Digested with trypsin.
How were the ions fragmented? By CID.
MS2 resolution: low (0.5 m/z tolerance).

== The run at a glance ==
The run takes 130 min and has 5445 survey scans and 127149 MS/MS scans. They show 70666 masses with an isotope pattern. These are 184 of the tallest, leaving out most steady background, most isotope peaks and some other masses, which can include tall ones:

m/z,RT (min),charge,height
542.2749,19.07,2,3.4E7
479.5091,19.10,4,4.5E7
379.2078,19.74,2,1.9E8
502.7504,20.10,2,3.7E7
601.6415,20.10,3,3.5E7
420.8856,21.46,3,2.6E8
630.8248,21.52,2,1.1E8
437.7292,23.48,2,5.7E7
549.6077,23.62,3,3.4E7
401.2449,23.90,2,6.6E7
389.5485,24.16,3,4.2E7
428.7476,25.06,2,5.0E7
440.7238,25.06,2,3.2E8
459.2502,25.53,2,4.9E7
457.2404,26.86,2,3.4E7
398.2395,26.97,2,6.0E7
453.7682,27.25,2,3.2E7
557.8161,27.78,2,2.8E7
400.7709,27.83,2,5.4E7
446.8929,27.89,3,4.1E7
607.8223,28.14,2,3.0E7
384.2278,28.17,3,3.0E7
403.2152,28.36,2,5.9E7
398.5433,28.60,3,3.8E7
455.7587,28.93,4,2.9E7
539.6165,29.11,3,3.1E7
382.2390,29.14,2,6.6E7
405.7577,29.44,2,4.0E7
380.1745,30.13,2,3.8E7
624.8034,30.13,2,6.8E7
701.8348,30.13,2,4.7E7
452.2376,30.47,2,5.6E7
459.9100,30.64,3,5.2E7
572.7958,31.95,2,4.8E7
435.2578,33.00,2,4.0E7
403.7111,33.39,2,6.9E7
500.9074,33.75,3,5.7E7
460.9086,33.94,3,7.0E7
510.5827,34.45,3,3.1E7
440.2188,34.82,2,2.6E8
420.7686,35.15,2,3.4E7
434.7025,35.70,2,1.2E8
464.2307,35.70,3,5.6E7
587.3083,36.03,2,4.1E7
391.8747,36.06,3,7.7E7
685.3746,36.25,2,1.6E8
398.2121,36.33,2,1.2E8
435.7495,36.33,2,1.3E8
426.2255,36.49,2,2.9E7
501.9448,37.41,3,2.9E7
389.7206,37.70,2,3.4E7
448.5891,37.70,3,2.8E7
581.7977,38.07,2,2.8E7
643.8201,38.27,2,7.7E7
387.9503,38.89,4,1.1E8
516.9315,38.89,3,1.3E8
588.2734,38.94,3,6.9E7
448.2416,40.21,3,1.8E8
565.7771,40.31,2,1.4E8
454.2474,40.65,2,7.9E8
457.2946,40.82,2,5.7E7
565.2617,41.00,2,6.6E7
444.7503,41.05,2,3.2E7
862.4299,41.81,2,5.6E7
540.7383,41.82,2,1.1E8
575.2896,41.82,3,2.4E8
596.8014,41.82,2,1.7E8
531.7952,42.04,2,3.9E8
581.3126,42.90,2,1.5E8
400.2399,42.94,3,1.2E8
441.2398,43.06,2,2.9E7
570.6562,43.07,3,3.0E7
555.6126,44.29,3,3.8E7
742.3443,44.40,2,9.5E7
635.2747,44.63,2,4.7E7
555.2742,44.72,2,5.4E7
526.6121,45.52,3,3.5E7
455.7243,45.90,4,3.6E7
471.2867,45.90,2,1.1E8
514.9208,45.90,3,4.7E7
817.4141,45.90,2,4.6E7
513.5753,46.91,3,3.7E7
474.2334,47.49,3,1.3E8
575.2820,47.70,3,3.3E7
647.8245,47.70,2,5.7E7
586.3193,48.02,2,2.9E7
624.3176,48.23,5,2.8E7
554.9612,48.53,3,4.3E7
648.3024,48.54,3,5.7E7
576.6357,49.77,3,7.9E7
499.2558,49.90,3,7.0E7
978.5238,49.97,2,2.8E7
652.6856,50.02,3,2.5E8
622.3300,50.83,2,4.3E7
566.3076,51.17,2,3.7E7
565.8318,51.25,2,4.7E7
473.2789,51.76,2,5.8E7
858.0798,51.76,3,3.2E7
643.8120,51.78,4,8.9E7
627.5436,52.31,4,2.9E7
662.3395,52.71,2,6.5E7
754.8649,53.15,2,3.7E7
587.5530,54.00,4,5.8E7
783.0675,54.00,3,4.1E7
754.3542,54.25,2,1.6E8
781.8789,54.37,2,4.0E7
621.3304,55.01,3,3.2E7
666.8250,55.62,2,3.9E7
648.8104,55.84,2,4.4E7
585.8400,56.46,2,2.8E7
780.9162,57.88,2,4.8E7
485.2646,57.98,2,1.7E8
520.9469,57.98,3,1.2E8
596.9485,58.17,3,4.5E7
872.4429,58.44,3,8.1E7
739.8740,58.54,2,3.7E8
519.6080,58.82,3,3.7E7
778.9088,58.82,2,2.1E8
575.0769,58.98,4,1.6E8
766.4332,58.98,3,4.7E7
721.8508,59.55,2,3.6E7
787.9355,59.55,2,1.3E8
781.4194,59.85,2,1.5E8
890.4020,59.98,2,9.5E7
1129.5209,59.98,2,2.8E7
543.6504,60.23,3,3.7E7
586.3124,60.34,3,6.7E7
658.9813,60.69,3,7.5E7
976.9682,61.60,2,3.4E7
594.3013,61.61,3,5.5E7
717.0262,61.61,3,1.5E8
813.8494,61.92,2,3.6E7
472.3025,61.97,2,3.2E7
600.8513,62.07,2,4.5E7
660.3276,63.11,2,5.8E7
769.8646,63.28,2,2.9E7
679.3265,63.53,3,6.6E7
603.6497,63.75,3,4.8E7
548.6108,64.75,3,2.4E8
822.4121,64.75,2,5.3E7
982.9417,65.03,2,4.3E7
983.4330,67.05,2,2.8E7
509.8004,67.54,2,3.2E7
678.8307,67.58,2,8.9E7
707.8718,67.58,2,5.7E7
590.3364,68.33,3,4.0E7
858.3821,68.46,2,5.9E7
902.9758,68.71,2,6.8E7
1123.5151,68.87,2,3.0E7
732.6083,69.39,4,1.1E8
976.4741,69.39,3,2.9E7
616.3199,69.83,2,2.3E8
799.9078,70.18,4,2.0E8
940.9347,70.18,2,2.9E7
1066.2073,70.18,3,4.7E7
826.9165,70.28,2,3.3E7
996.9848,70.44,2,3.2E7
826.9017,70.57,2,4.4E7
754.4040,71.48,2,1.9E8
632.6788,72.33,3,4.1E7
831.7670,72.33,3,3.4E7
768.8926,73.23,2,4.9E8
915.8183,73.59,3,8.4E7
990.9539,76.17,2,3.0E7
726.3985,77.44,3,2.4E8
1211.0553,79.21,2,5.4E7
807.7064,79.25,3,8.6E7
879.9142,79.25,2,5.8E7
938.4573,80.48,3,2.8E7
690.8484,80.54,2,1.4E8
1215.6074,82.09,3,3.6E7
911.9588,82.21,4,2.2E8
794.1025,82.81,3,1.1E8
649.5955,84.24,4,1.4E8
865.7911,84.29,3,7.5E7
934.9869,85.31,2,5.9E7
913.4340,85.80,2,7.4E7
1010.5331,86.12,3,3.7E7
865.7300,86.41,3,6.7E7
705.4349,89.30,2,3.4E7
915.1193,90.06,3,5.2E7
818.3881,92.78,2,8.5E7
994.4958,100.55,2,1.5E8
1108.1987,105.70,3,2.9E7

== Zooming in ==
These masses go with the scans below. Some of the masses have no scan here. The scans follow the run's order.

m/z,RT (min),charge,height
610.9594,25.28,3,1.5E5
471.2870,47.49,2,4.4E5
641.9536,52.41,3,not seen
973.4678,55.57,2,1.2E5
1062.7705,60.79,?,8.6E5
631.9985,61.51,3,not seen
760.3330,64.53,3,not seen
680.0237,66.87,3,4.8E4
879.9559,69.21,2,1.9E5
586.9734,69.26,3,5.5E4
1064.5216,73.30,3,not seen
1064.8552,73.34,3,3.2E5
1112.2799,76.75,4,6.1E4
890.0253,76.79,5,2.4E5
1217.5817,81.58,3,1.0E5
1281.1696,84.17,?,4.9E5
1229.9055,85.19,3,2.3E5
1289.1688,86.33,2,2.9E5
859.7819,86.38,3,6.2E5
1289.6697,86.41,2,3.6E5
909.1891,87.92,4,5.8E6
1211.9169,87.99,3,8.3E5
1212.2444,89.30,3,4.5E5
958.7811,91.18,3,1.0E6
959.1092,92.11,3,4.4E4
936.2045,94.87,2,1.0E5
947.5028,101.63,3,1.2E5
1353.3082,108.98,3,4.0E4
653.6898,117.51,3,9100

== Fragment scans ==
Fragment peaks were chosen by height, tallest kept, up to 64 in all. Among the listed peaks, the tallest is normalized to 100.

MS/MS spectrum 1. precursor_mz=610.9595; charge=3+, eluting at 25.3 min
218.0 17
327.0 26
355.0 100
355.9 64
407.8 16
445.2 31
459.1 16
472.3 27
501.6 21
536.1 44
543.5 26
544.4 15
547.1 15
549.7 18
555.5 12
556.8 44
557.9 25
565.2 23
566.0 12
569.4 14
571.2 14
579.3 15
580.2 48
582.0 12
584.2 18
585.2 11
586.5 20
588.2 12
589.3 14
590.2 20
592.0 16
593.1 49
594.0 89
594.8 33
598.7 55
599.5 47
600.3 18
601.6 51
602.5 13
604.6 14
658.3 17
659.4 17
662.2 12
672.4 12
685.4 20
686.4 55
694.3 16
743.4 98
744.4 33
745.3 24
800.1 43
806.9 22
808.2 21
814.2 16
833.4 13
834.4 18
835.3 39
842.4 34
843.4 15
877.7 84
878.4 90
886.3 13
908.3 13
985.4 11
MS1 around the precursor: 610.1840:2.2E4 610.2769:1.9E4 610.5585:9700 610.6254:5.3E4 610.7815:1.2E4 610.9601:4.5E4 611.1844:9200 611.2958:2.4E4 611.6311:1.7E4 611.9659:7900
Top candidate: GC[Carbamidomethyl]LSPQGENEDKGPITK isolated at M+1, tentative, 40%; else SNIWVAGDAAC[Carbamidomethyl]FYDIK isolated at M+1, doubtful, 5%; else none of these, tentative, 55%
Assignments for the first candidate:
501.6,y9^2+
806.9,y15^2+
218.0,b2
472.3,b9^2+
842.4,b16^2+
658.3,b12^2+ or y12^2+

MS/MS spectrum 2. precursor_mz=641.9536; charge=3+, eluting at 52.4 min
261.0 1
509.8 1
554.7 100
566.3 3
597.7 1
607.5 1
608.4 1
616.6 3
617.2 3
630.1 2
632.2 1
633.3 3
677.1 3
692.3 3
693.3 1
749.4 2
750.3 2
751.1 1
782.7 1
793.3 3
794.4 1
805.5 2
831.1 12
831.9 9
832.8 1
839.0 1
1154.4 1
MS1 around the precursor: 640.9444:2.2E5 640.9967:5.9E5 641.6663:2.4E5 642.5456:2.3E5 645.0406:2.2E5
Top candidate: HN[Deamidated]NC[Carbamidomethyl]MAEC[Carbamidomethyl]LTPTIYAK, doubtful, 15%; else HNN[Deamidated]C[Carbamidomethyl]MAEC[Carbamidomethyl]LTPTIYAK, doubtful, 15%; else none of these, leaning, 70%
Assignments for the first candidate:
692.3,y6
793.3,y7
566.3,b9^2+
617.2,b10^2+
630.1,a5
693.3,y6 13C
794.4,y7 13C

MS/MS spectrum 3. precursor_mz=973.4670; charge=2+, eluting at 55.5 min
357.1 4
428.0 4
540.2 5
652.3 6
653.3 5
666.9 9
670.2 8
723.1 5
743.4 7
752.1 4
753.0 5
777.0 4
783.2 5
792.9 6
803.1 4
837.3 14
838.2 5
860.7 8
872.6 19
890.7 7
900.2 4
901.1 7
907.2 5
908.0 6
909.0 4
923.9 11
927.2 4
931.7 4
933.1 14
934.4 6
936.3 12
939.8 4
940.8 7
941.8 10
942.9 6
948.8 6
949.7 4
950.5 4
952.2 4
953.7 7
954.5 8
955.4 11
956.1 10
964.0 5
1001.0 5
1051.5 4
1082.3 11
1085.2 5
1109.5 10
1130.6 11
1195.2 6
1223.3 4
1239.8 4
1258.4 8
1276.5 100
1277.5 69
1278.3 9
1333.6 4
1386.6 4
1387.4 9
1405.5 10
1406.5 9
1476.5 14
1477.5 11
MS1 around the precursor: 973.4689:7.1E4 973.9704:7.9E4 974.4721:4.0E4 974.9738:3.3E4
Top candidate: INLEAEPQDVNYFEHK, confident, 99%
Assignments:
723.1,y5
837.3,y6
936.3,y7
1051.5,y8
1276.5,y10
1405.5,y11
1476.5,y12
670.2,b6
1109.5,b10
1223.3,b11
1386.6,b12
1258.4,y10-18
652.3,b6-18
838.2,y6 13C
1277.5,y10 13C
1406.5,y11 13C
1477.5,y12 13C

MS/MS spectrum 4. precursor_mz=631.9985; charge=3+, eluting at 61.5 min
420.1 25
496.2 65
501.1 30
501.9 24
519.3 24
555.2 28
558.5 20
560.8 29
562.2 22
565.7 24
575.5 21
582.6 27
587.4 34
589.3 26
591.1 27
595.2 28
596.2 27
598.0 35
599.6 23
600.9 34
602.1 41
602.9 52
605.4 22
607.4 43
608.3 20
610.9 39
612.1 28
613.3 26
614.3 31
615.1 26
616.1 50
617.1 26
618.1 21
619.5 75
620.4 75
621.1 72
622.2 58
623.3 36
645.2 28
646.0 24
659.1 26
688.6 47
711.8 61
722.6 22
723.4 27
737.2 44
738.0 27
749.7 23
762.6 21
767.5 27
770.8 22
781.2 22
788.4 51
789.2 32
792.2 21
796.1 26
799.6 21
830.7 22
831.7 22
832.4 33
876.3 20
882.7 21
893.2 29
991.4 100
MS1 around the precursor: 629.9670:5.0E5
Top candidate: FREWAVVLGDTTVTSGR, confident, 99%
Assignments:
420.1,y4
519.3,y5
893.2,y9
602.9,y12^2+
796.1,y15^2+
587.4,b10^2+
688.6,b12^2+
788.4,b14^2+
832.4,b15^2+
501.1,b8^2+ or y5-18

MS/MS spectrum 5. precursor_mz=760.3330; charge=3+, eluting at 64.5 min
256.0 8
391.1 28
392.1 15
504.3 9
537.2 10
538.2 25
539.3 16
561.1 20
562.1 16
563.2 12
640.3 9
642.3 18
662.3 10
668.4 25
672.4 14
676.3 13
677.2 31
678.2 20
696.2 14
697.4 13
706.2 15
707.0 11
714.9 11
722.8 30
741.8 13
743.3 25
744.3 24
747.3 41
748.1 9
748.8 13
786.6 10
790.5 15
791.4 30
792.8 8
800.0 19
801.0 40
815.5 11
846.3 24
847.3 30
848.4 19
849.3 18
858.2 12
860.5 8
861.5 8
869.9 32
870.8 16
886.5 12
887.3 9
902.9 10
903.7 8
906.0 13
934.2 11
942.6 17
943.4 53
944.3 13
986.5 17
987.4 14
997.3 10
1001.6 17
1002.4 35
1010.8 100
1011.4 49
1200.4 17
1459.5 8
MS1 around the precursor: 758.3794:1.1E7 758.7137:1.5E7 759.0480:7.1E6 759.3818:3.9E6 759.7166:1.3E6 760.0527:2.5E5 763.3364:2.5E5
Top candidate: SMGMASLLDGGSGGGDYHHHHR, leaning, 65%; else none of these, doubtful, 35%
Assignments:
886.5,y6
1001.6,y7
801.0,y15^2+
858.2,y16^2+
1002.4,y19^2+
791.4,b8
847.3,b18^2+
537.2,a6

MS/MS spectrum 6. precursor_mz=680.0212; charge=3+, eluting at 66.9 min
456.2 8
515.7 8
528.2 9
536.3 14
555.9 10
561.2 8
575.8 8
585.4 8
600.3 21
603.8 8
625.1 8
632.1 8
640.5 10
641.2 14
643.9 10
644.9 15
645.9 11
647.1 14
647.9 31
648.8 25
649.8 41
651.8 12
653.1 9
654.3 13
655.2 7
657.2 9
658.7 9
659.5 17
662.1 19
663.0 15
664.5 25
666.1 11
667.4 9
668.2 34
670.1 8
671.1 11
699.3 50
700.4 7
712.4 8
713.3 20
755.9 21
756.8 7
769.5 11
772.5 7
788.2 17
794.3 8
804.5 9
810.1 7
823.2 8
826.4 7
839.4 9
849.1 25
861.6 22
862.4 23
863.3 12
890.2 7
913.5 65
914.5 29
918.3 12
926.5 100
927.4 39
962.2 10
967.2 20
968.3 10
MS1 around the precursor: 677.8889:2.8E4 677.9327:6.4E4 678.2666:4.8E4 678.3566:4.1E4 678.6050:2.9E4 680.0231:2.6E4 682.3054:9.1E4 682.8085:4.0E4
Top candidate: LVEWIVVQCGPDVGRPDR, confident, 99%
Assignments:
699.3,y6
649.8,y12^2+
755.9,y14^2+
849.1,y15^2+
913.5,y16^2+
528.2,b4
641.2,b5
839.4,b7
826.4,b15^2+
600.3,y5 or y11^2+
700.4,y6 13C

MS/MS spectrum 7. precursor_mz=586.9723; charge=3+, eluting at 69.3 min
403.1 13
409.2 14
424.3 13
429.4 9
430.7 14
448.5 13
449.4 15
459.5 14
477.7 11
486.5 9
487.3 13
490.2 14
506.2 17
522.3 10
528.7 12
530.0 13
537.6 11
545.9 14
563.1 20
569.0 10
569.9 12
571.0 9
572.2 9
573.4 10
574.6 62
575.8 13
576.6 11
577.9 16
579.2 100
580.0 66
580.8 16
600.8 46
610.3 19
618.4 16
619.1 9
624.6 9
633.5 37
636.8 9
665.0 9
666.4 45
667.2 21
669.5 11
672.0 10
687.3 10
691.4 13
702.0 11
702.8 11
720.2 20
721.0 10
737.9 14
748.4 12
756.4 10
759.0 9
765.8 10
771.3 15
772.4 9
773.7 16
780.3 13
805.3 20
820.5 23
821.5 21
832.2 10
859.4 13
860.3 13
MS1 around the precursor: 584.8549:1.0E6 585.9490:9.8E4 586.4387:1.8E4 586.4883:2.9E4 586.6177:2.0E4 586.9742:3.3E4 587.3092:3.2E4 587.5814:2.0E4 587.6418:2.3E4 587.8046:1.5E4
Top candidate: ELLALETALGGQC[Carbamidomethyl]VER, confident, 99%
Assignments:
563.1,y4
691.4,y5
748.4,y6
805.3,y7
545.9,y10^2+
610.3,y11^2+
759.0,y14^2+
669.5,b6

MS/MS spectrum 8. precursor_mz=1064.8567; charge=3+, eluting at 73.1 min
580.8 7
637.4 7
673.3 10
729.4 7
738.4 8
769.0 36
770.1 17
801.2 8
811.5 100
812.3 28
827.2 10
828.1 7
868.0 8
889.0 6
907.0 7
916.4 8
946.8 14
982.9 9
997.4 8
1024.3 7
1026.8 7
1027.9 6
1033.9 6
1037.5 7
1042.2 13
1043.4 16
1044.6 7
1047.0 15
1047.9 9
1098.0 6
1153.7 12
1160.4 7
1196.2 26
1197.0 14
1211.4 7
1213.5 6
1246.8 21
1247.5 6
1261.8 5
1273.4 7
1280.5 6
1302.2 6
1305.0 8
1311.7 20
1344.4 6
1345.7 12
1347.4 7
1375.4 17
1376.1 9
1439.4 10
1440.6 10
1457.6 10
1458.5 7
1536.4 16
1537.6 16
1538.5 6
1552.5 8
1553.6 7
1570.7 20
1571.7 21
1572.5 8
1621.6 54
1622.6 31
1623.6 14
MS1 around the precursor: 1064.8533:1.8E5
Top candidate: SPEEGAETPVYLALLPPDAEGPHGQFVQDK isolated at M+1, fairly confident, 90%
Assignments:
1621.6,y15
811.5,y15^2+
868.0,y16^2+
1098.0,y20^2+
1196.2,y22^2+
1246.8,y23^2+
1375.4,y26^2+
801.2,b8
997.4,b10
1160.4,b11
1273.4,b12
1344.4,b13
1457.6,b14
1570.7,b15
1037.5,y9-18
1302.2,y24-18^2+
1552.5,y29^2+ or b15-18
1458.5,b14 13C
1571.7,b15 13C
1622.6,y15 13C

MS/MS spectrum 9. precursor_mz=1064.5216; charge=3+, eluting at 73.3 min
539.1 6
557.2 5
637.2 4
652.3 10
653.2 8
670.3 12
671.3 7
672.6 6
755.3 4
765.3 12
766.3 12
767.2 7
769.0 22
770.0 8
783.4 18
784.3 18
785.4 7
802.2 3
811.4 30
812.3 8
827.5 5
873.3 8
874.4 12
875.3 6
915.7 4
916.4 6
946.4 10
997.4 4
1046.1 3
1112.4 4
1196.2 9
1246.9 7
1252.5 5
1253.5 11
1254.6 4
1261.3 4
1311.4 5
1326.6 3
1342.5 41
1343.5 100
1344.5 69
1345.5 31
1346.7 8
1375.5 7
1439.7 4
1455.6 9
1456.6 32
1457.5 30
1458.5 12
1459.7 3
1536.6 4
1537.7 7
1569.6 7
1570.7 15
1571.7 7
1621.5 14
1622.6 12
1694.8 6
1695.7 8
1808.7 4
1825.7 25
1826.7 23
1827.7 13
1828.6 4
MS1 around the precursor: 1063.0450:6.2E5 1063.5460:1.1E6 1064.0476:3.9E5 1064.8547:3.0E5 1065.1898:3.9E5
Top candidate: SPEEGAETPVYLALLPPDAEGPHGQFVQDK, fairly confident, 90%
Assignments:
1112.4,y10
1621.5,y15
811.4,y15^2+
765.3,y21^3+
1196.2,y22^2+
997.4,b10
1570.7,b15
802.2,y15-18^2+
1326.6,b13-18
1456.6,b28-18^2+
1343.5,b26-18^2+ or b26-17^2+
1571.7,b15 13C
1622.6,y15 13C

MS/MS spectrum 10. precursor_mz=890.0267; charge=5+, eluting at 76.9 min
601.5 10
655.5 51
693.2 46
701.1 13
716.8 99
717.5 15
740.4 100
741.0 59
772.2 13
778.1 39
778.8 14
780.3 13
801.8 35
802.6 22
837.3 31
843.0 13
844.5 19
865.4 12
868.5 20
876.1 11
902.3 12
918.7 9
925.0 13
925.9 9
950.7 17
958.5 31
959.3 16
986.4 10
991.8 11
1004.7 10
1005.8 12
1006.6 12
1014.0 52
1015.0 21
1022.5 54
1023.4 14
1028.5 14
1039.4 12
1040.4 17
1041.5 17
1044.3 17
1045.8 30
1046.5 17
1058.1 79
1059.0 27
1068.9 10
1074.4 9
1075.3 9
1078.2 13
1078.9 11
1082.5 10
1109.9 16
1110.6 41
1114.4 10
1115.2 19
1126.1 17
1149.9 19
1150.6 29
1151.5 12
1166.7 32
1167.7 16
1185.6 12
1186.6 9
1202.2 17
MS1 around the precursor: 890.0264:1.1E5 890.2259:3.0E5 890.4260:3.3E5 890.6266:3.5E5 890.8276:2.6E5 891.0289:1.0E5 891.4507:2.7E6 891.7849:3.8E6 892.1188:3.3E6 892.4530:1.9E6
Top candidate: HEAFESDLAAHQDRVEQIAAIAQELNELDYHDAVNVNDR, fairly confident, 90%
Assignments:
902.3,y8
1039.4,y9
837.3,y14^2+
958.5,y16^2+
1058.1,y18^2+
701.1,b6
918.7,b16^2+
740.4,b20^3+
1166.7,b21^2+
778.1,b21^3+
1202.2,b22^2+
801.8,b22^3+
1022.5,y17^2+ or y9-17

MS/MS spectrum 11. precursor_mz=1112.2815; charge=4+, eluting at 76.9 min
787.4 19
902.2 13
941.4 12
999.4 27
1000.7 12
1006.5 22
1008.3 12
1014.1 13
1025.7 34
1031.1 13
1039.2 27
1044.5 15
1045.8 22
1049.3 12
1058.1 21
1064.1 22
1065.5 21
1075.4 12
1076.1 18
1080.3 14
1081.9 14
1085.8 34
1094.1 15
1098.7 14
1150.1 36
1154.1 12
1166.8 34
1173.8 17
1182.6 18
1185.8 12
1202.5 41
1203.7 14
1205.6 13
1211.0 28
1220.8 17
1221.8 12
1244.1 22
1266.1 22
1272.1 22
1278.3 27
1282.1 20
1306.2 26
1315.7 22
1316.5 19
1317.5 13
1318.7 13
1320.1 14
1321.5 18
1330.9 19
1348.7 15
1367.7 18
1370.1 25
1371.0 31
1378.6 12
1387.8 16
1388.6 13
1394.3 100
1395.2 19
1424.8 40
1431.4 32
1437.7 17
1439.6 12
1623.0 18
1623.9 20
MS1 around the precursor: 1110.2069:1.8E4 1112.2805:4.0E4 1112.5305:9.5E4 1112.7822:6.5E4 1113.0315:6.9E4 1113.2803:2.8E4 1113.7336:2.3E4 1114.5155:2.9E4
Same neutral mass as scan 10, at another charge and at about the same time. Shared peaks include scan 10's b21^2+, y8 and y18^2+.
Top candidate: HEAFESDLAAHQDRVEQIAAIAQELNELDYHDAVNVNDR, confident, 99%
Assignments:
787.4,y7
902.2,y8
1202.5,y10
1058.1,y18^2+
1150.1,y20^2+
1185.8,y21^2+
1306.2,y23^2+
1371.0,y24^2+
1394.3,y37^3+
1166.8,b21^2+
1266.1,b23^2+
1330.9,b24^2+
1623.0,b29^2+
1424.8,b38^3+
1318.7,b12-18
1039.2,b18^2+ or y9

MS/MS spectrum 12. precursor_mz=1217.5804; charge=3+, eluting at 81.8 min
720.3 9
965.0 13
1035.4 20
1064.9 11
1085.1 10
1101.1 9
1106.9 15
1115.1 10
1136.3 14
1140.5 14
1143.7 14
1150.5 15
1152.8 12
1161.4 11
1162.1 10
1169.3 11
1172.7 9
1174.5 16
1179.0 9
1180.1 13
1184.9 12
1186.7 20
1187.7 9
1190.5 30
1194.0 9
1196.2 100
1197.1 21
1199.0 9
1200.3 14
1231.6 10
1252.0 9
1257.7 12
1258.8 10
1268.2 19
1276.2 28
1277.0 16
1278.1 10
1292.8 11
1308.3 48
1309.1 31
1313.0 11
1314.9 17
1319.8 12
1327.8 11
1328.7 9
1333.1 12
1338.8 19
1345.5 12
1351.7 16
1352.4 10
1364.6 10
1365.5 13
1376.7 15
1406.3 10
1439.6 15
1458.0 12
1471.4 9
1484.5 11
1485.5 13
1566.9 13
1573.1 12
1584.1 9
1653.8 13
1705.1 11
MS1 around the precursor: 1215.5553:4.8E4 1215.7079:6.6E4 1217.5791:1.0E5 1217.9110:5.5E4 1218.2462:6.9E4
Top candidate: KIEFEQFLPM[Oxidation]MQAISNNKDQGGYEDFVEGLR isolated at M+1, doubtful, 20%; else KIEFEQFLPM[Oxidation]MQAISNN[Deamidated]KDQGGYEDFVEGLR, doubtful, 10%; else KIEFEQFLPM[Oxidation]MQAISN[Deamidated]NKDQGGYEDFVEGLR, doubtful, 10%; else KIEFEQFLPMM[Oxidation]QAISN[Deamidated]NKDQGGYEDFVEGLR, doubtful, 5%; else none of these, tentative, 55%
Assignments for the first candidate:
720.3,y6
1484.5,y13
1308.3,y23^2+
1364.6,y24^2+
1566.9,y27^2+
1705.1,y29^2+
1035.4,b8
1196.2,b20-18^2+

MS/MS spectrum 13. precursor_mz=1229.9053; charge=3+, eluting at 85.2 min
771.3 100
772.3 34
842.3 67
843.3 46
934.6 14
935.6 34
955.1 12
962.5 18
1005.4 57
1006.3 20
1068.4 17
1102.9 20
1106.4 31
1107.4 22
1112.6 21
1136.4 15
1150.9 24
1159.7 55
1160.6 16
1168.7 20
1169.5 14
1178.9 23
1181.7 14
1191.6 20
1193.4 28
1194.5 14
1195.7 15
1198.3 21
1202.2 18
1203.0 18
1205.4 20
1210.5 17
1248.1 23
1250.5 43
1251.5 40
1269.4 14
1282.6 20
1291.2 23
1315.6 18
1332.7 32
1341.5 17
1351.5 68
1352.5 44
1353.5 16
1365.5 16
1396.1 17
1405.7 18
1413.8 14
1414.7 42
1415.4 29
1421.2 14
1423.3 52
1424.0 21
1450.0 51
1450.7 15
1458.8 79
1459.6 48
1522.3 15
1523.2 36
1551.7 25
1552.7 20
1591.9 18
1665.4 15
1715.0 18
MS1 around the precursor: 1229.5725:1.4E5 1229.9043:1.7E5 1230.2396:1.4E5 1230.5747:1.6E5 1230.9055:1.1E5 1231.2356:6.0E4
Top candidate: unidentified

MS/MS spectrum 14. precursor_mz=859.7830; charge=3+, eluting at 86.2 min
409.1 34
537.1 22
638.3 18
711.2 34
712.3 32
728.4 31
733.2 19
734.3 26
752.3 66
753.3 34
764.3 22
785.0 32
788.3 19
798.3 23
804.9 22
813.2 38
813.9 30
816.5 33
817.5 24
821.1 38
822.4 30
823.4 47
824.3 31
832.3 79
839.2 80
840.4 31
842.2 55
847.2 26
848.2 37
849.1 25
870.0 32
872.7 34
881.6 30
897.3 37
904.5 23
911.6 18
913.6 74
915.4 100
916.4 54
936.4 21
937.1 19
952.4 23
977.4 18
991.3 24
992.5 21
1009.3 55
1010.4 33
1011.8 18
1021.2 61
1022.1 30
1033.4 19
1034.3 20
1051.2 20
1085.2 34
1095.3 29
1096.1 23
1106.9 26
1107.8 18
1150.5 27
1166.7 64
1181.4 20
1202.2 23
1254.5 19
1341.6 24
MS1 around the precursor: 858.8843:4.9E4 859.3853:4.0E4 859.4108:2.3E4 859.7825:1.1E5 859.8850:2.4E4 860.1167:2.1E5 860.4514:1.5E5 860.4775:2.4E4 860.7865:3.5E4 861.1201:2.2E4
Top candidate: ELGAFGLQVPSELGGLGLSNTQYAR, fairly confident, 90%
Assignments:
409.1,y3
537.1,y4
638.3,y5
752.3,y6
839.2,y7
952.4,y8
1009.3,y9
832.3,y16^2+
881.6,y17^2+
915.4,b9
1341.6,b13
728.4,b15^2+
785.0,b16^2+
813.2,b17^2+
870.0,b18^2+
913.6,b19^2+
1021.2,b21^2+
1085.2,b22^2+
1166.7,b23^2+
1202.2,b24^2+
734.3,y6-18
991.3,y9-18
798.3,b8-18
904.5,b19-18^2+
788.3,a8
753.3,y6 13C
840.4,y7 13C
916.4,b9 13C
1010.4,y9 13C

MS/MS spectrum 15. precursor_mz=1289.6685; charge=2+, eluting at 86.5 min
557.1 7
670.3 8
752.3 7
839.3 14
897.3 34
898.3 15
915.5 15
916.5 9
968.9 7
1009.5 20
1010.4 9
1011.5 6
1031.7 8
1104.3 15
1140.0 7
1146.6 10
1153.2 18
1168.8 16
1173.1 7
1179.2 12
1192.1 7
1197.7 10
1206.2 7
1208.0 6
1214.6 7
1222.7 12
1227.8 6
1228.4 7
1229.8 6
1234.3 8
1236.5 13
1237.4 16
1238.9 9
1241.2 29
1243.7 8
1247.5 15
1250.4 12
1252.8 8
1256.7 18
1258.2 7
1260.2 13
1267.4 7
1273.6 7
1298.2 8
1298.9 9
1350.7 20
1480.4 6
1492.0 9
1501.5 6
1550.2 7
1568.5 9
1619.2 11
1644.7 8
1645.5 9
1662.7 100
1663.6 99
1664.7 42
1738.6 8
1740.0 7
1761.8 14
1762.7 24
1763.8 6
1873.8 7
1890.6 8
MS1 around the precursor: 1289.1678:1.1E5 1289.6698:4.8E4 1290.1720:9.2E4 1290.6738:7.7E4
Top candidate: ELGAFGLQVPSELGGLGLSNTQYAR isolated at M+1, fairly confident, 90%
Assignments:
752.3,y6
839.3,y7
1009.5,y9
1179.2,y11
1236.5,y12
1662.7,y16
1761.8,y17
915.5,b9
1228.4,b12
1568.5,b16
1738.6,b18
1644.7,y16-18
557.1,b6-18
670.3,b7-18
897.3,b9-18
1104.3,y21^2+ or y10-18
916.5,b9 13C
1010.4,y9 13C
1645.5,y16-18 13C
1663.6,y16 13C

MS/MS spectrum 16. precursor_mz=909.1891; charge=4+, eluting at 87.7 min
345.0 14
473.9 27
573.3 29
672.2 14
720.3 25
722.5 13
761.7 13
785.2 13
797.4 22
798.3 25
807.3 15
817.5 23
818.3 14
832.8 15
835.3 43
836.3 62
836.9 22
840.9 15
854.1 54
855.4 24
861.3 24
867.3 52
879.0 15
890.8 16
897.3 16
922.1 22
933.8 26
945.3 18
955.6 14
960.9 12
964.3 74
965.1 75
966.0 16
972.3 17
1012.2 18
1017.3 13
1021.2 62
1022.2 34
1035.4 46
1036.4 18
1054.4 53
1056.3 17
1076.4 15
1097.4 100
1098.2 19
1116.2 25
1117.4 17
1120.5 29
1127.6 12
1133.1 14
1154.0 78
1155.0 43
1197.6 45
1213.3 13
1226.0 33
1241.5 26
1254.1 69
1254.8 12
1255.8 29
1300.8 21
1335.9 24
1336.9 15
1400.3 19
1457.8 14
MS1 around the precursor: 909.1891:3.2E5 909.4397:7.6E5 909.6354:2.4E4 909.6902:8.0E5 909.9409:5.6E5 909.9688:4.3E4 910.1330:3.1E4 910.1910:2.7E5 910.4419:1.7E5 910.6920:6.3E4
Top candidate: KIEFEQFLPMMQAISNNKDQGGYEDFVEGLR, confident, 99%
Assignments:
345.0,y3
573.3,y5
720.3,y6
835.3,y7
964.3,y8
1127.6,y9
1241.5,y11
1056.3,y19^2+
1120.5,y20^2+
867.3,y23^3+
1035.4,b8
761.7,b12^2+
797.4,b13^2+
854.1,b14^2+
897.3,b15^2+
1133.1,b19^2+
1226.0,b21^2+
1254.1,b22^2+
836.3,b22^3+
1335.9,b23^2+
890.8,b23^3+
1400.3,b24^2+
933.8,b24^3+
1457.8,b25^2+
972.3,b25^3+
1054.4,b27^3+
1097.4,b28^3+
1116.2,b29^3+
1154.0,b30^3+
1017.3,b8-18
1021.2,y18^2+ or b26^3+
1036.4,b8 13C

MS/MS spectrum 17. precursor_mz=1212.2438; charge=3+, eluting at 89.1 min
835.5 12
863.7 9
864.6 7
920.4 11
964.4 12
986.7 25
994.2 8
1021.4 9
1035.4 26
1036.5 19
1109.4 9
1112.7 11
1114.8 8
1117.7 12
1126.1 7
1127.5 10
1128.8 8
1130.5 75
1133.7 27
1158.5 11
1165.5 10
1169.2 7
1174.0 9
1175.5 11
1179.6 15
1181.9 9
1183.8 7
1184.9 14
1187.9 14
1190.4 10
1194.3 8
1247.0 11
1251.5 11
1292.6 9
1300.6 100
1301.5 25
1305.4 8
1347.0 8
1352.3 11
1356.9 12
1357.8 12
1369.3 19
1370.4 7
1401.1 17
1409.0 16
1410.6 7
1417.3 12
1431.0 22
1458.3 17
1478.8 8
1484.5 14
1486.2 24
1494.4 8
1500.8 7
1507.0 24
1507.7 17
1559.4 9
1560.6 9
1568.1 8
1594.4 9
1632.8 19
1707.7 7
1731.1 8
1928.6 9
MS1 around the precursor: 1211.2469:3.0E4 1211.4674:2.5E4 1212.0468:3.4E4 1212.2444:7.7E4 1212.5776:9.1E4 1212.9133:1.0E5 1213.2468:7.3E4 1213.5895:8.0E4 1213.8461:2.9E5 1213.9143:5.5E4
Top candidate: KIEFEQFLPMMQAISN[Deamidated]NKDQGGYEDFVEGLR, tentative, 45%; else KIEFEQFLPMMQAISNN[Deamidated]KDQGGYEDFVEGLR, doubtful, 20%; else KIEFEQFLPMMQ[Deamidated]AISNNKDQGGYEDFVEGLR, doubtful, 20%; else KIEFEQ[Deamidated]FLPMMQAISNNKDQGGYEDFVEGLR, doubtful, 5%
Assignments for the first candidate:
835.5,y7
964.4,y8
1127.5,y9
1369.3,y12
1484.5,y13
863.7,y15^2+
1928.6,y17
1300.6,y23^2+
1356.9,y24^2+
1431.0,y25^2+
1559.4,y27^2+
1632.8,y28^2+
1035.4,b8
1133.7,b19^2+
1458.3,b25^2+
1731.1,b30^2+
1109.4,y9-18
1036.5,b8 13C
1370.4,y12 13C

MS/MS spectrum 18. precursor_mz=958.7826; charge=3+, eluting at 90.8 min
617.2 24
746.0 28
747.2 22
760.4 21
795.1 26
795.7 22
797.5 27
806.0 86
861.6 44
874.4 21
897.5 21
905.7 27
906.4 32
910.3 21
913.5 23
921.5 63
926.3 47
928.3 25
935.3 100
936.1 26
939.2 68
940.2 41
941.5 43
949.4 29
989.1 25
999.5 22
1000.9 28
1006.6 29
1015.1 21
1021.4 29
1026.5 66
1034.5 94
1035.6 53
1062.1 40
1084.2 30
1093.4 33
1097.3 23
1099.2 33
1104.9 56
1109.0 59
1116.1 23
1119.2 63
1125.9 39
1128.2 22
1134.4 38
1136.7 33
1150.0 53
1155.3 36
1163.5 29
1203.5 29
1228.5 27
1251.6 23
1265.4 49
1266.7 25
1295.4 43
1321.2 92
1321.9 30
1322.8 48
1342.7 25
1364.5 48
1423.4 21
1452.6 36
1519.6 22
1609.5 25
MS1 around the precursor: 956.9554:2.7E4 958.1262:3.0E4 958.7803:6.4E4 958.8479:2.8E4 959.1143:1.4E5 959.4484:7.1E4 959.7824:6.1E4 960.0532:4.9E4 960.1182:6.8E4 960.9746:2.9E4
Top candidate: IMKPQDFEYIWQNFVEQEEGESK, confident, 99%
Assignments:
935.3,y8
1034.5,y9
1295.4,y11
1423.4,y12
1609.5,y13
861.6,y14^2+
1251.6,y20^2+
1265.4,b10
1099.2,b17^2+
1228.5,b19^2+
1321.2,b21^2+
1364.5,b22^2+
1134.4,b9-18
1163.5,b18^2+ or y10-18
1035.6,y9 13C

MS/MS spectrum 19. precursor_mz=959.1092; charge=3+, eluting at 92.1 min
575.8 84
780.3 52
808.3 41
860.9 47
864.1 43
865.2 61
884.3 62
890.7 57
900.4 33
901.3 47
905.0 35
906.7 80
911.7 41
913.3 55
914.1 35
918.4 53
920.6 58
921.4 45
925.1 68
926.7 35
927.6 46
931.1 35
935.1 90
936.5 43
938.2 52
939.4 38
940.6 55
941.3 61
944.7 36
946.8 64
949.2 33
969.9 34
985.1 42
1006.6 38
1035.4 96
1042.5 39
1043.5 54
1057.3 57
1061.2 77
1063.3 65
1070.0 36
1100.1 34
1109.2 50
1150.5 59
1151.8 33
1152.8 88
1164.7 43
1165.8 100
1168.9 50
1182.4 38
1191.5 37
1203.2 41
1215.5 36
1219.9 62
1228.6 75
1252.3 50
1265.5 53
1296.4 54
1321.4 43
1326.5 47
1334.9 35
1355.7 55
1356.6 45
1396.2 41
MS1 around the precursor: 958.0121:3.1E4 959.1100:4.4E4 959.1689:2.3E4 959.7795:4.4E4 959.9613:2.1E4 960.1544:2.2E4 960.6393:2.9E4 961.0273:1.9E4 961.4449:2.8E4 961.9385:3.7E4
Top candidate: IMKPQDFEYIWQNFVEQ[Deamidated]EEGESK, tentative, 45%; else IMKPQDFEYIWQN[Deamidated]FVEQEEGESK, doubtful, 5%; else none of these, tentative, 50%
Assignments for the first candidate:
936.5,y8
1035.4,y9
1182.4,y10
1296.4,y11
1252.3,y20^2+
1265.5,b10
1228.6,b19^2+
1321.4,b21^2+

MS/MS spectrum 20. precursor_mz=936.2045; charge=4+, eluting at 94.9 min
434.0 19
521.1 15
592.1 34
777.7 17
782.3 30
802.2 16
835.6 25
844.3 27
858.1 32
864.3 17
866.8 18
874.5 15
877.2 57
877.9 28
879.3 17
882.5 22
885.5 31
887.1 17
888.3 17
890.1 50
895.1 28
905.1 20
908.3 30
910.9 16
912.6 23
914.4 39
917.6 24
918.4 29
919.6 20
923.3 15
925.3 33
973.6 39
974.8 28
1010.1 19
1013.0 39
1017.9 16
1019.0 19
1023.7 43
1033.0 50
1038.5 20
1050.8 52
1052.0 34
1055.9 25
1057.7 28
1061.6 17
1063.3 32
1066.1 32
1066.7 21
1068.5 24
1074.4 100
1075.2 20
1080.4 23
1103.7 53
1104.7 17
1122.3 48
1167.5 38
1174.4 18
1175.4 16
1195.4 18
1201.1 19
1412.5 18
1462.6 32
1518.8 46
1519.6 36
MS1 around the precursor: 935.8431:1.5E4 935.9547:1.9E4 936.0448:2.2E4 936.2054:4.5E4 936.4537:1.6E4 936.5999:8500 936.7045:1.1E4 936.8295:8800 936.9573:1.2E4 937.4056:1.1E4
Top candidate: GPENKDPQTESQQLEAKAATPPNPSNPADSAGNLVAP isolated at M+1, doubtful, 30%; else none of these, leaning, 70%
Assignments:
914.4,y10
434.0,b8^2+
877.2,b16^2+
1068.5,a10

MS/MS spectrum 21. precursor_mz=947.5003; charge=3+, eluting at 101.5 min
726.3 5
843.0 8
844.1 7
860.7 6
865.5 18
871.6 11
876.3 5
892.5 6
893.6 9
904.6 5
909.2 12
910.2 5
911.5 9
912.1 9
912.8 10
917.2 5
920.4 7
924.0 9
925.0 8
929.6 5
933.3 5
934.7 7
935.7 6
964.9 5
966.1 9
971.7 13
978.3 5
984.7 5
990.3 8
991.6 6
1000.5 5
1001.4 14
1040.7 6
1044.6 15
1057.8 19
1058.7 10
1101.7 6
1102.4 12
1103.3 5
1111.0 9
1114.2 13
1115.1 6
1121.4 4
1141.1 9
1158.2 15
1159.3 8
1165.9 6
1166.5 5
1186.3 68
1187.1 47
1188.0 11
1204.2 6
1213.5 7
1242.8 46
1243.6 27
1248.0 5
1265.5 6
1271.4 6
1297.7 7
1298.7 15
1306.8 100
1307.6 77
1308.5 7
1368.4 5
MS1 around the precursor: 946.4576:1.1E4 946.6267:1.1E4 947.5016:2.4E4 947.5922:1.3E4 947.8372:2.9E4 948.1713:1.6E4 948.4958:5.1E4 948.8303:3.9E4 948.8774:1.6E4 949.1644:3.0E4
Top candidate: NIQLGSLIALMVEEGEDWKQVEIPK isolated at M+1, fairly confident, 85%; else none of these, doubtful, 15%
Assignments:
1001.4,y17^2+
1057.8,y18^2+
1114.2,y19^2+
1186.3,y21^2+
1242.8,y22^2+
1306.8,y23^2+
871.6,y23^3+
726.3,b7
1298.7,b23^2+
892.5,b9-18
893.6,b9-17
909.2,y15^2+ or y24^3+

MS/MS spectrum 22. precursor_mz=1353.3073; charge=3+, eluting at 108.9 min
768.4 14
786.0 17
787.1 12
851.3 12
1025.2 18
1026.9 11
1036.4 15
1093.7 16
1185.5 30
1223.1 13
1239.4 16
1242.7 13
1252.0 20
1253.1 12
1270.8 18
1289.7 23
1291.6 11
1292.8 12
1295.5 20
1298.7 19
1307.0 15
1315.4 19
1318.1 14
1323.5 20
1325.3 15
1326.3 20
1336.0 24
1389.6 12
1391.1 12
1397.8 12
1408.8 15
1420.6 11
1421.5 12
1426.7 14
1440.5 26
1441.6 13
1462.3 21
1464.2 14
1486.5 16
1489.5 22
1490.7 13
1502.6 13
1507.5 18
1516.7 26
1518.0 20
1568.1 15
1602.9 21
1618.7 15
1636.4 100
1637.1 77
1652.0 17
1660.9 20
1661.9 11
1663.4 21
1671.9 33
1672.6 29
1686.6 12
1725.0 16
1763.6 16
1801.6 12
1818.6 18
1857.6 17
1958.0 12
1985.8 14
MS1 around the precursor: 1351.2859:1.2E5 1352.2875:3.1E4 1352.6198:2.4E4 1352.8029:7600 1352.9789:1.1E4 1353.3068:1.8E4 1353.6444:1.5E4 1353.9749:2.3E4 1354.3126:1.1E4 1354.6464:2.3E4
Top candidate: ESQEQLAPLSDDFLLDALSQDFSSPANISSLEFEDAK isolated at M+1, fairly confident, 90%
Assignments:
851.3,y7
1025.2,y9
1323.5,y12
1420.6,y13
1507.5,y14
1036.4,y19^2+
1242.7,y23^2+
1636.4,y30^2+
1671.9,y31^2+
786.0,b7
1686.6,b15
1801.6,b16
1985.8,b18
1516.7,b28^2+
1725.0,b32^2+
1223.1,b22-18^2+

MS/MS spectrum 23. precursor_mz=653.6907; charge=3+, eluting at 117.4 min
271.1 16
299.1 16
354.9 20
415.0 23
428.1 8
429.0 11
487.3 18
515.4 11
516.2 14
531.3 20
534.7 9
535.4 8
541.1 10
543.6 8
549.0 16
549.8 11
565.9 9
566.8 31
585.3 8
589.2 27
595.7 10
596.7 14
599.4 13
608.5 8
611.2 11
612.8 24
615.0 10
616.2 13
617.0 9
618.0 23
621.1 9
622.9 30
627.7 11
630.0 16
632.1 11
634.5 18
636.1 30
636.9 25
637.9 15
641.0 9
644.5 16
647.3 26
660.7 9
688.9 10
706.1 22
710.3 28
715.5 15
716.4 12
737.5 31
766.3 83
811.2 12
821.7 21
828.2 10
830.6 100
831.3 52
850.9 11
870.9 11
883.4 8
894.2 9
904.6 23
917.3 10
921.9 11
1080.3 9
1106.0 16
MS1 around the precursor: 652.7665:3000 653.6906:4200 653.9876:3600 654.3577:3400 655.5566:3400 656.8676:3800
Top candidate: IGQQIEMEM[Oxidation]KAAPVIKR isolated at M+1, tentative, 50%; else IGQQIEM[Oxidation]EMKAAPVIKR isolated at M+1, tentative, 45%
Assignments for the first candidate:
766.3,y13^2+
830.6,y14^2+
299.1,b3
737.5,y7-17
883.4,b16-18^2+
515.4,y4 or y9^2+

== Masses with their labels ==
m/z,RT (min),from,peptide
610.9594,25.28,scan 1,GC[Carbamidomethyl]LSPQGENEDKGPITK isolated at M+1 (only a guess)
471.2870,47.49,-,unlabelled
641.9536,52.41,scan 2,HN[Deamidated]NC[Carbamidomethyl]MAEC[Carbamidomethyl]LTPTIYAK (only a guess)
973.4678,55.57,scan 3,INLEAEPQDVNYFEHK
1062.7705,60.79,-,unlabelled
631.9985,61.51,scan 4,FREWAVVLGDTTVTSGR
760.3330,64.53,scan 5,SMGMASLLDGGSGGGDYHHHHR (uncertain)
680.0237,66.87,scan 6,LVEWIVVQCGPDVGRPDR
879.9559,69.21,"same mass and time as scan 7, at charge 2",ELLALETALGGQC[Carbamidomethyl]VER
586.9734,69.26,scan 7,ELLALETALGGQC[Carbamidomethyl]VER
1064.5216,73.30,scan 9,SPEEGAETPVYLALLPPDAEGPHGQFVQDK
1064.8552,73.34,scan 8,SPEEGAETPVYLALLPPDAEGPHGQFVQDK isolated at M+1
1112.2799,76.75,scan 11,HEAFESDLAAHQDRVEQIAAIAQELNELDYHDAVNVNDR
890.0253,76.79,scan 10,HEAFESDLAAHQDRVEQIAAIAQELNELDYHDAVNVNDR
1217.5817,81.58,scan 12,KIEFEQFLPM[Oxidation]MQAISNNKDQGGYEDFVEGLR isolated at M+1 (only a guess)
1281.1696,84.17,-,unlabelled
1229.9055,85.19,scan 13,unlabelled
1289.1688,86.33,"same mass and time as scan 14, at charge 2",ELGAFGLQVPSELGGLGLSNTQYAR
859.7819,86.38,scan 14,ELGAFGLQVPSELGGLGLSNTQYAR
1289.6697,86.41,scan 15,ELGAFGLQVPSELGGLGLSNTQYAR isolated at M+1
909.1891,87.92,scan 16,KIEFEQFLPMMQAISNNKDQGGYEDFVEGLR
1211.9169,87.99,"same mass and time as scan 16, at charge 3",KIEFEQFLPMMQAISNNKDQGGYEDFVEGLR
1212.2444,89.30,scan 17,KIEFEQFLPMMQAISN[Deamidated]NKDQGGYEDFVEGLR (site uncertain)
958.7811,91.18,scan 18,IMKPQDFEYIWQNFVEQEEGESK
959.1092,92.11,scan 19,IMKPQDFEYIWQNFVEQ[Deamidated]EEGESK (only a guess)
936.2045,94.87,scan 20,GPENKDPQTESQQLEAKAATPPNPSNPADSAGNLVAP isolated at M+1 (only a guess)
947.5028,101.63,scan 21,NIQLGSLIALMVEEGEDWKQVEIPK isolated at M+1
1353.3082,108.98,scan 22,ESQEQLAPLSDDFLLDALSQDFSSPANISSLEFEDAK isolated at M+1
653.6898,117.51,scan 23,IGQQIEMEM[Oxidation]KAAPVIKR isolated at M+1 (site uncertain)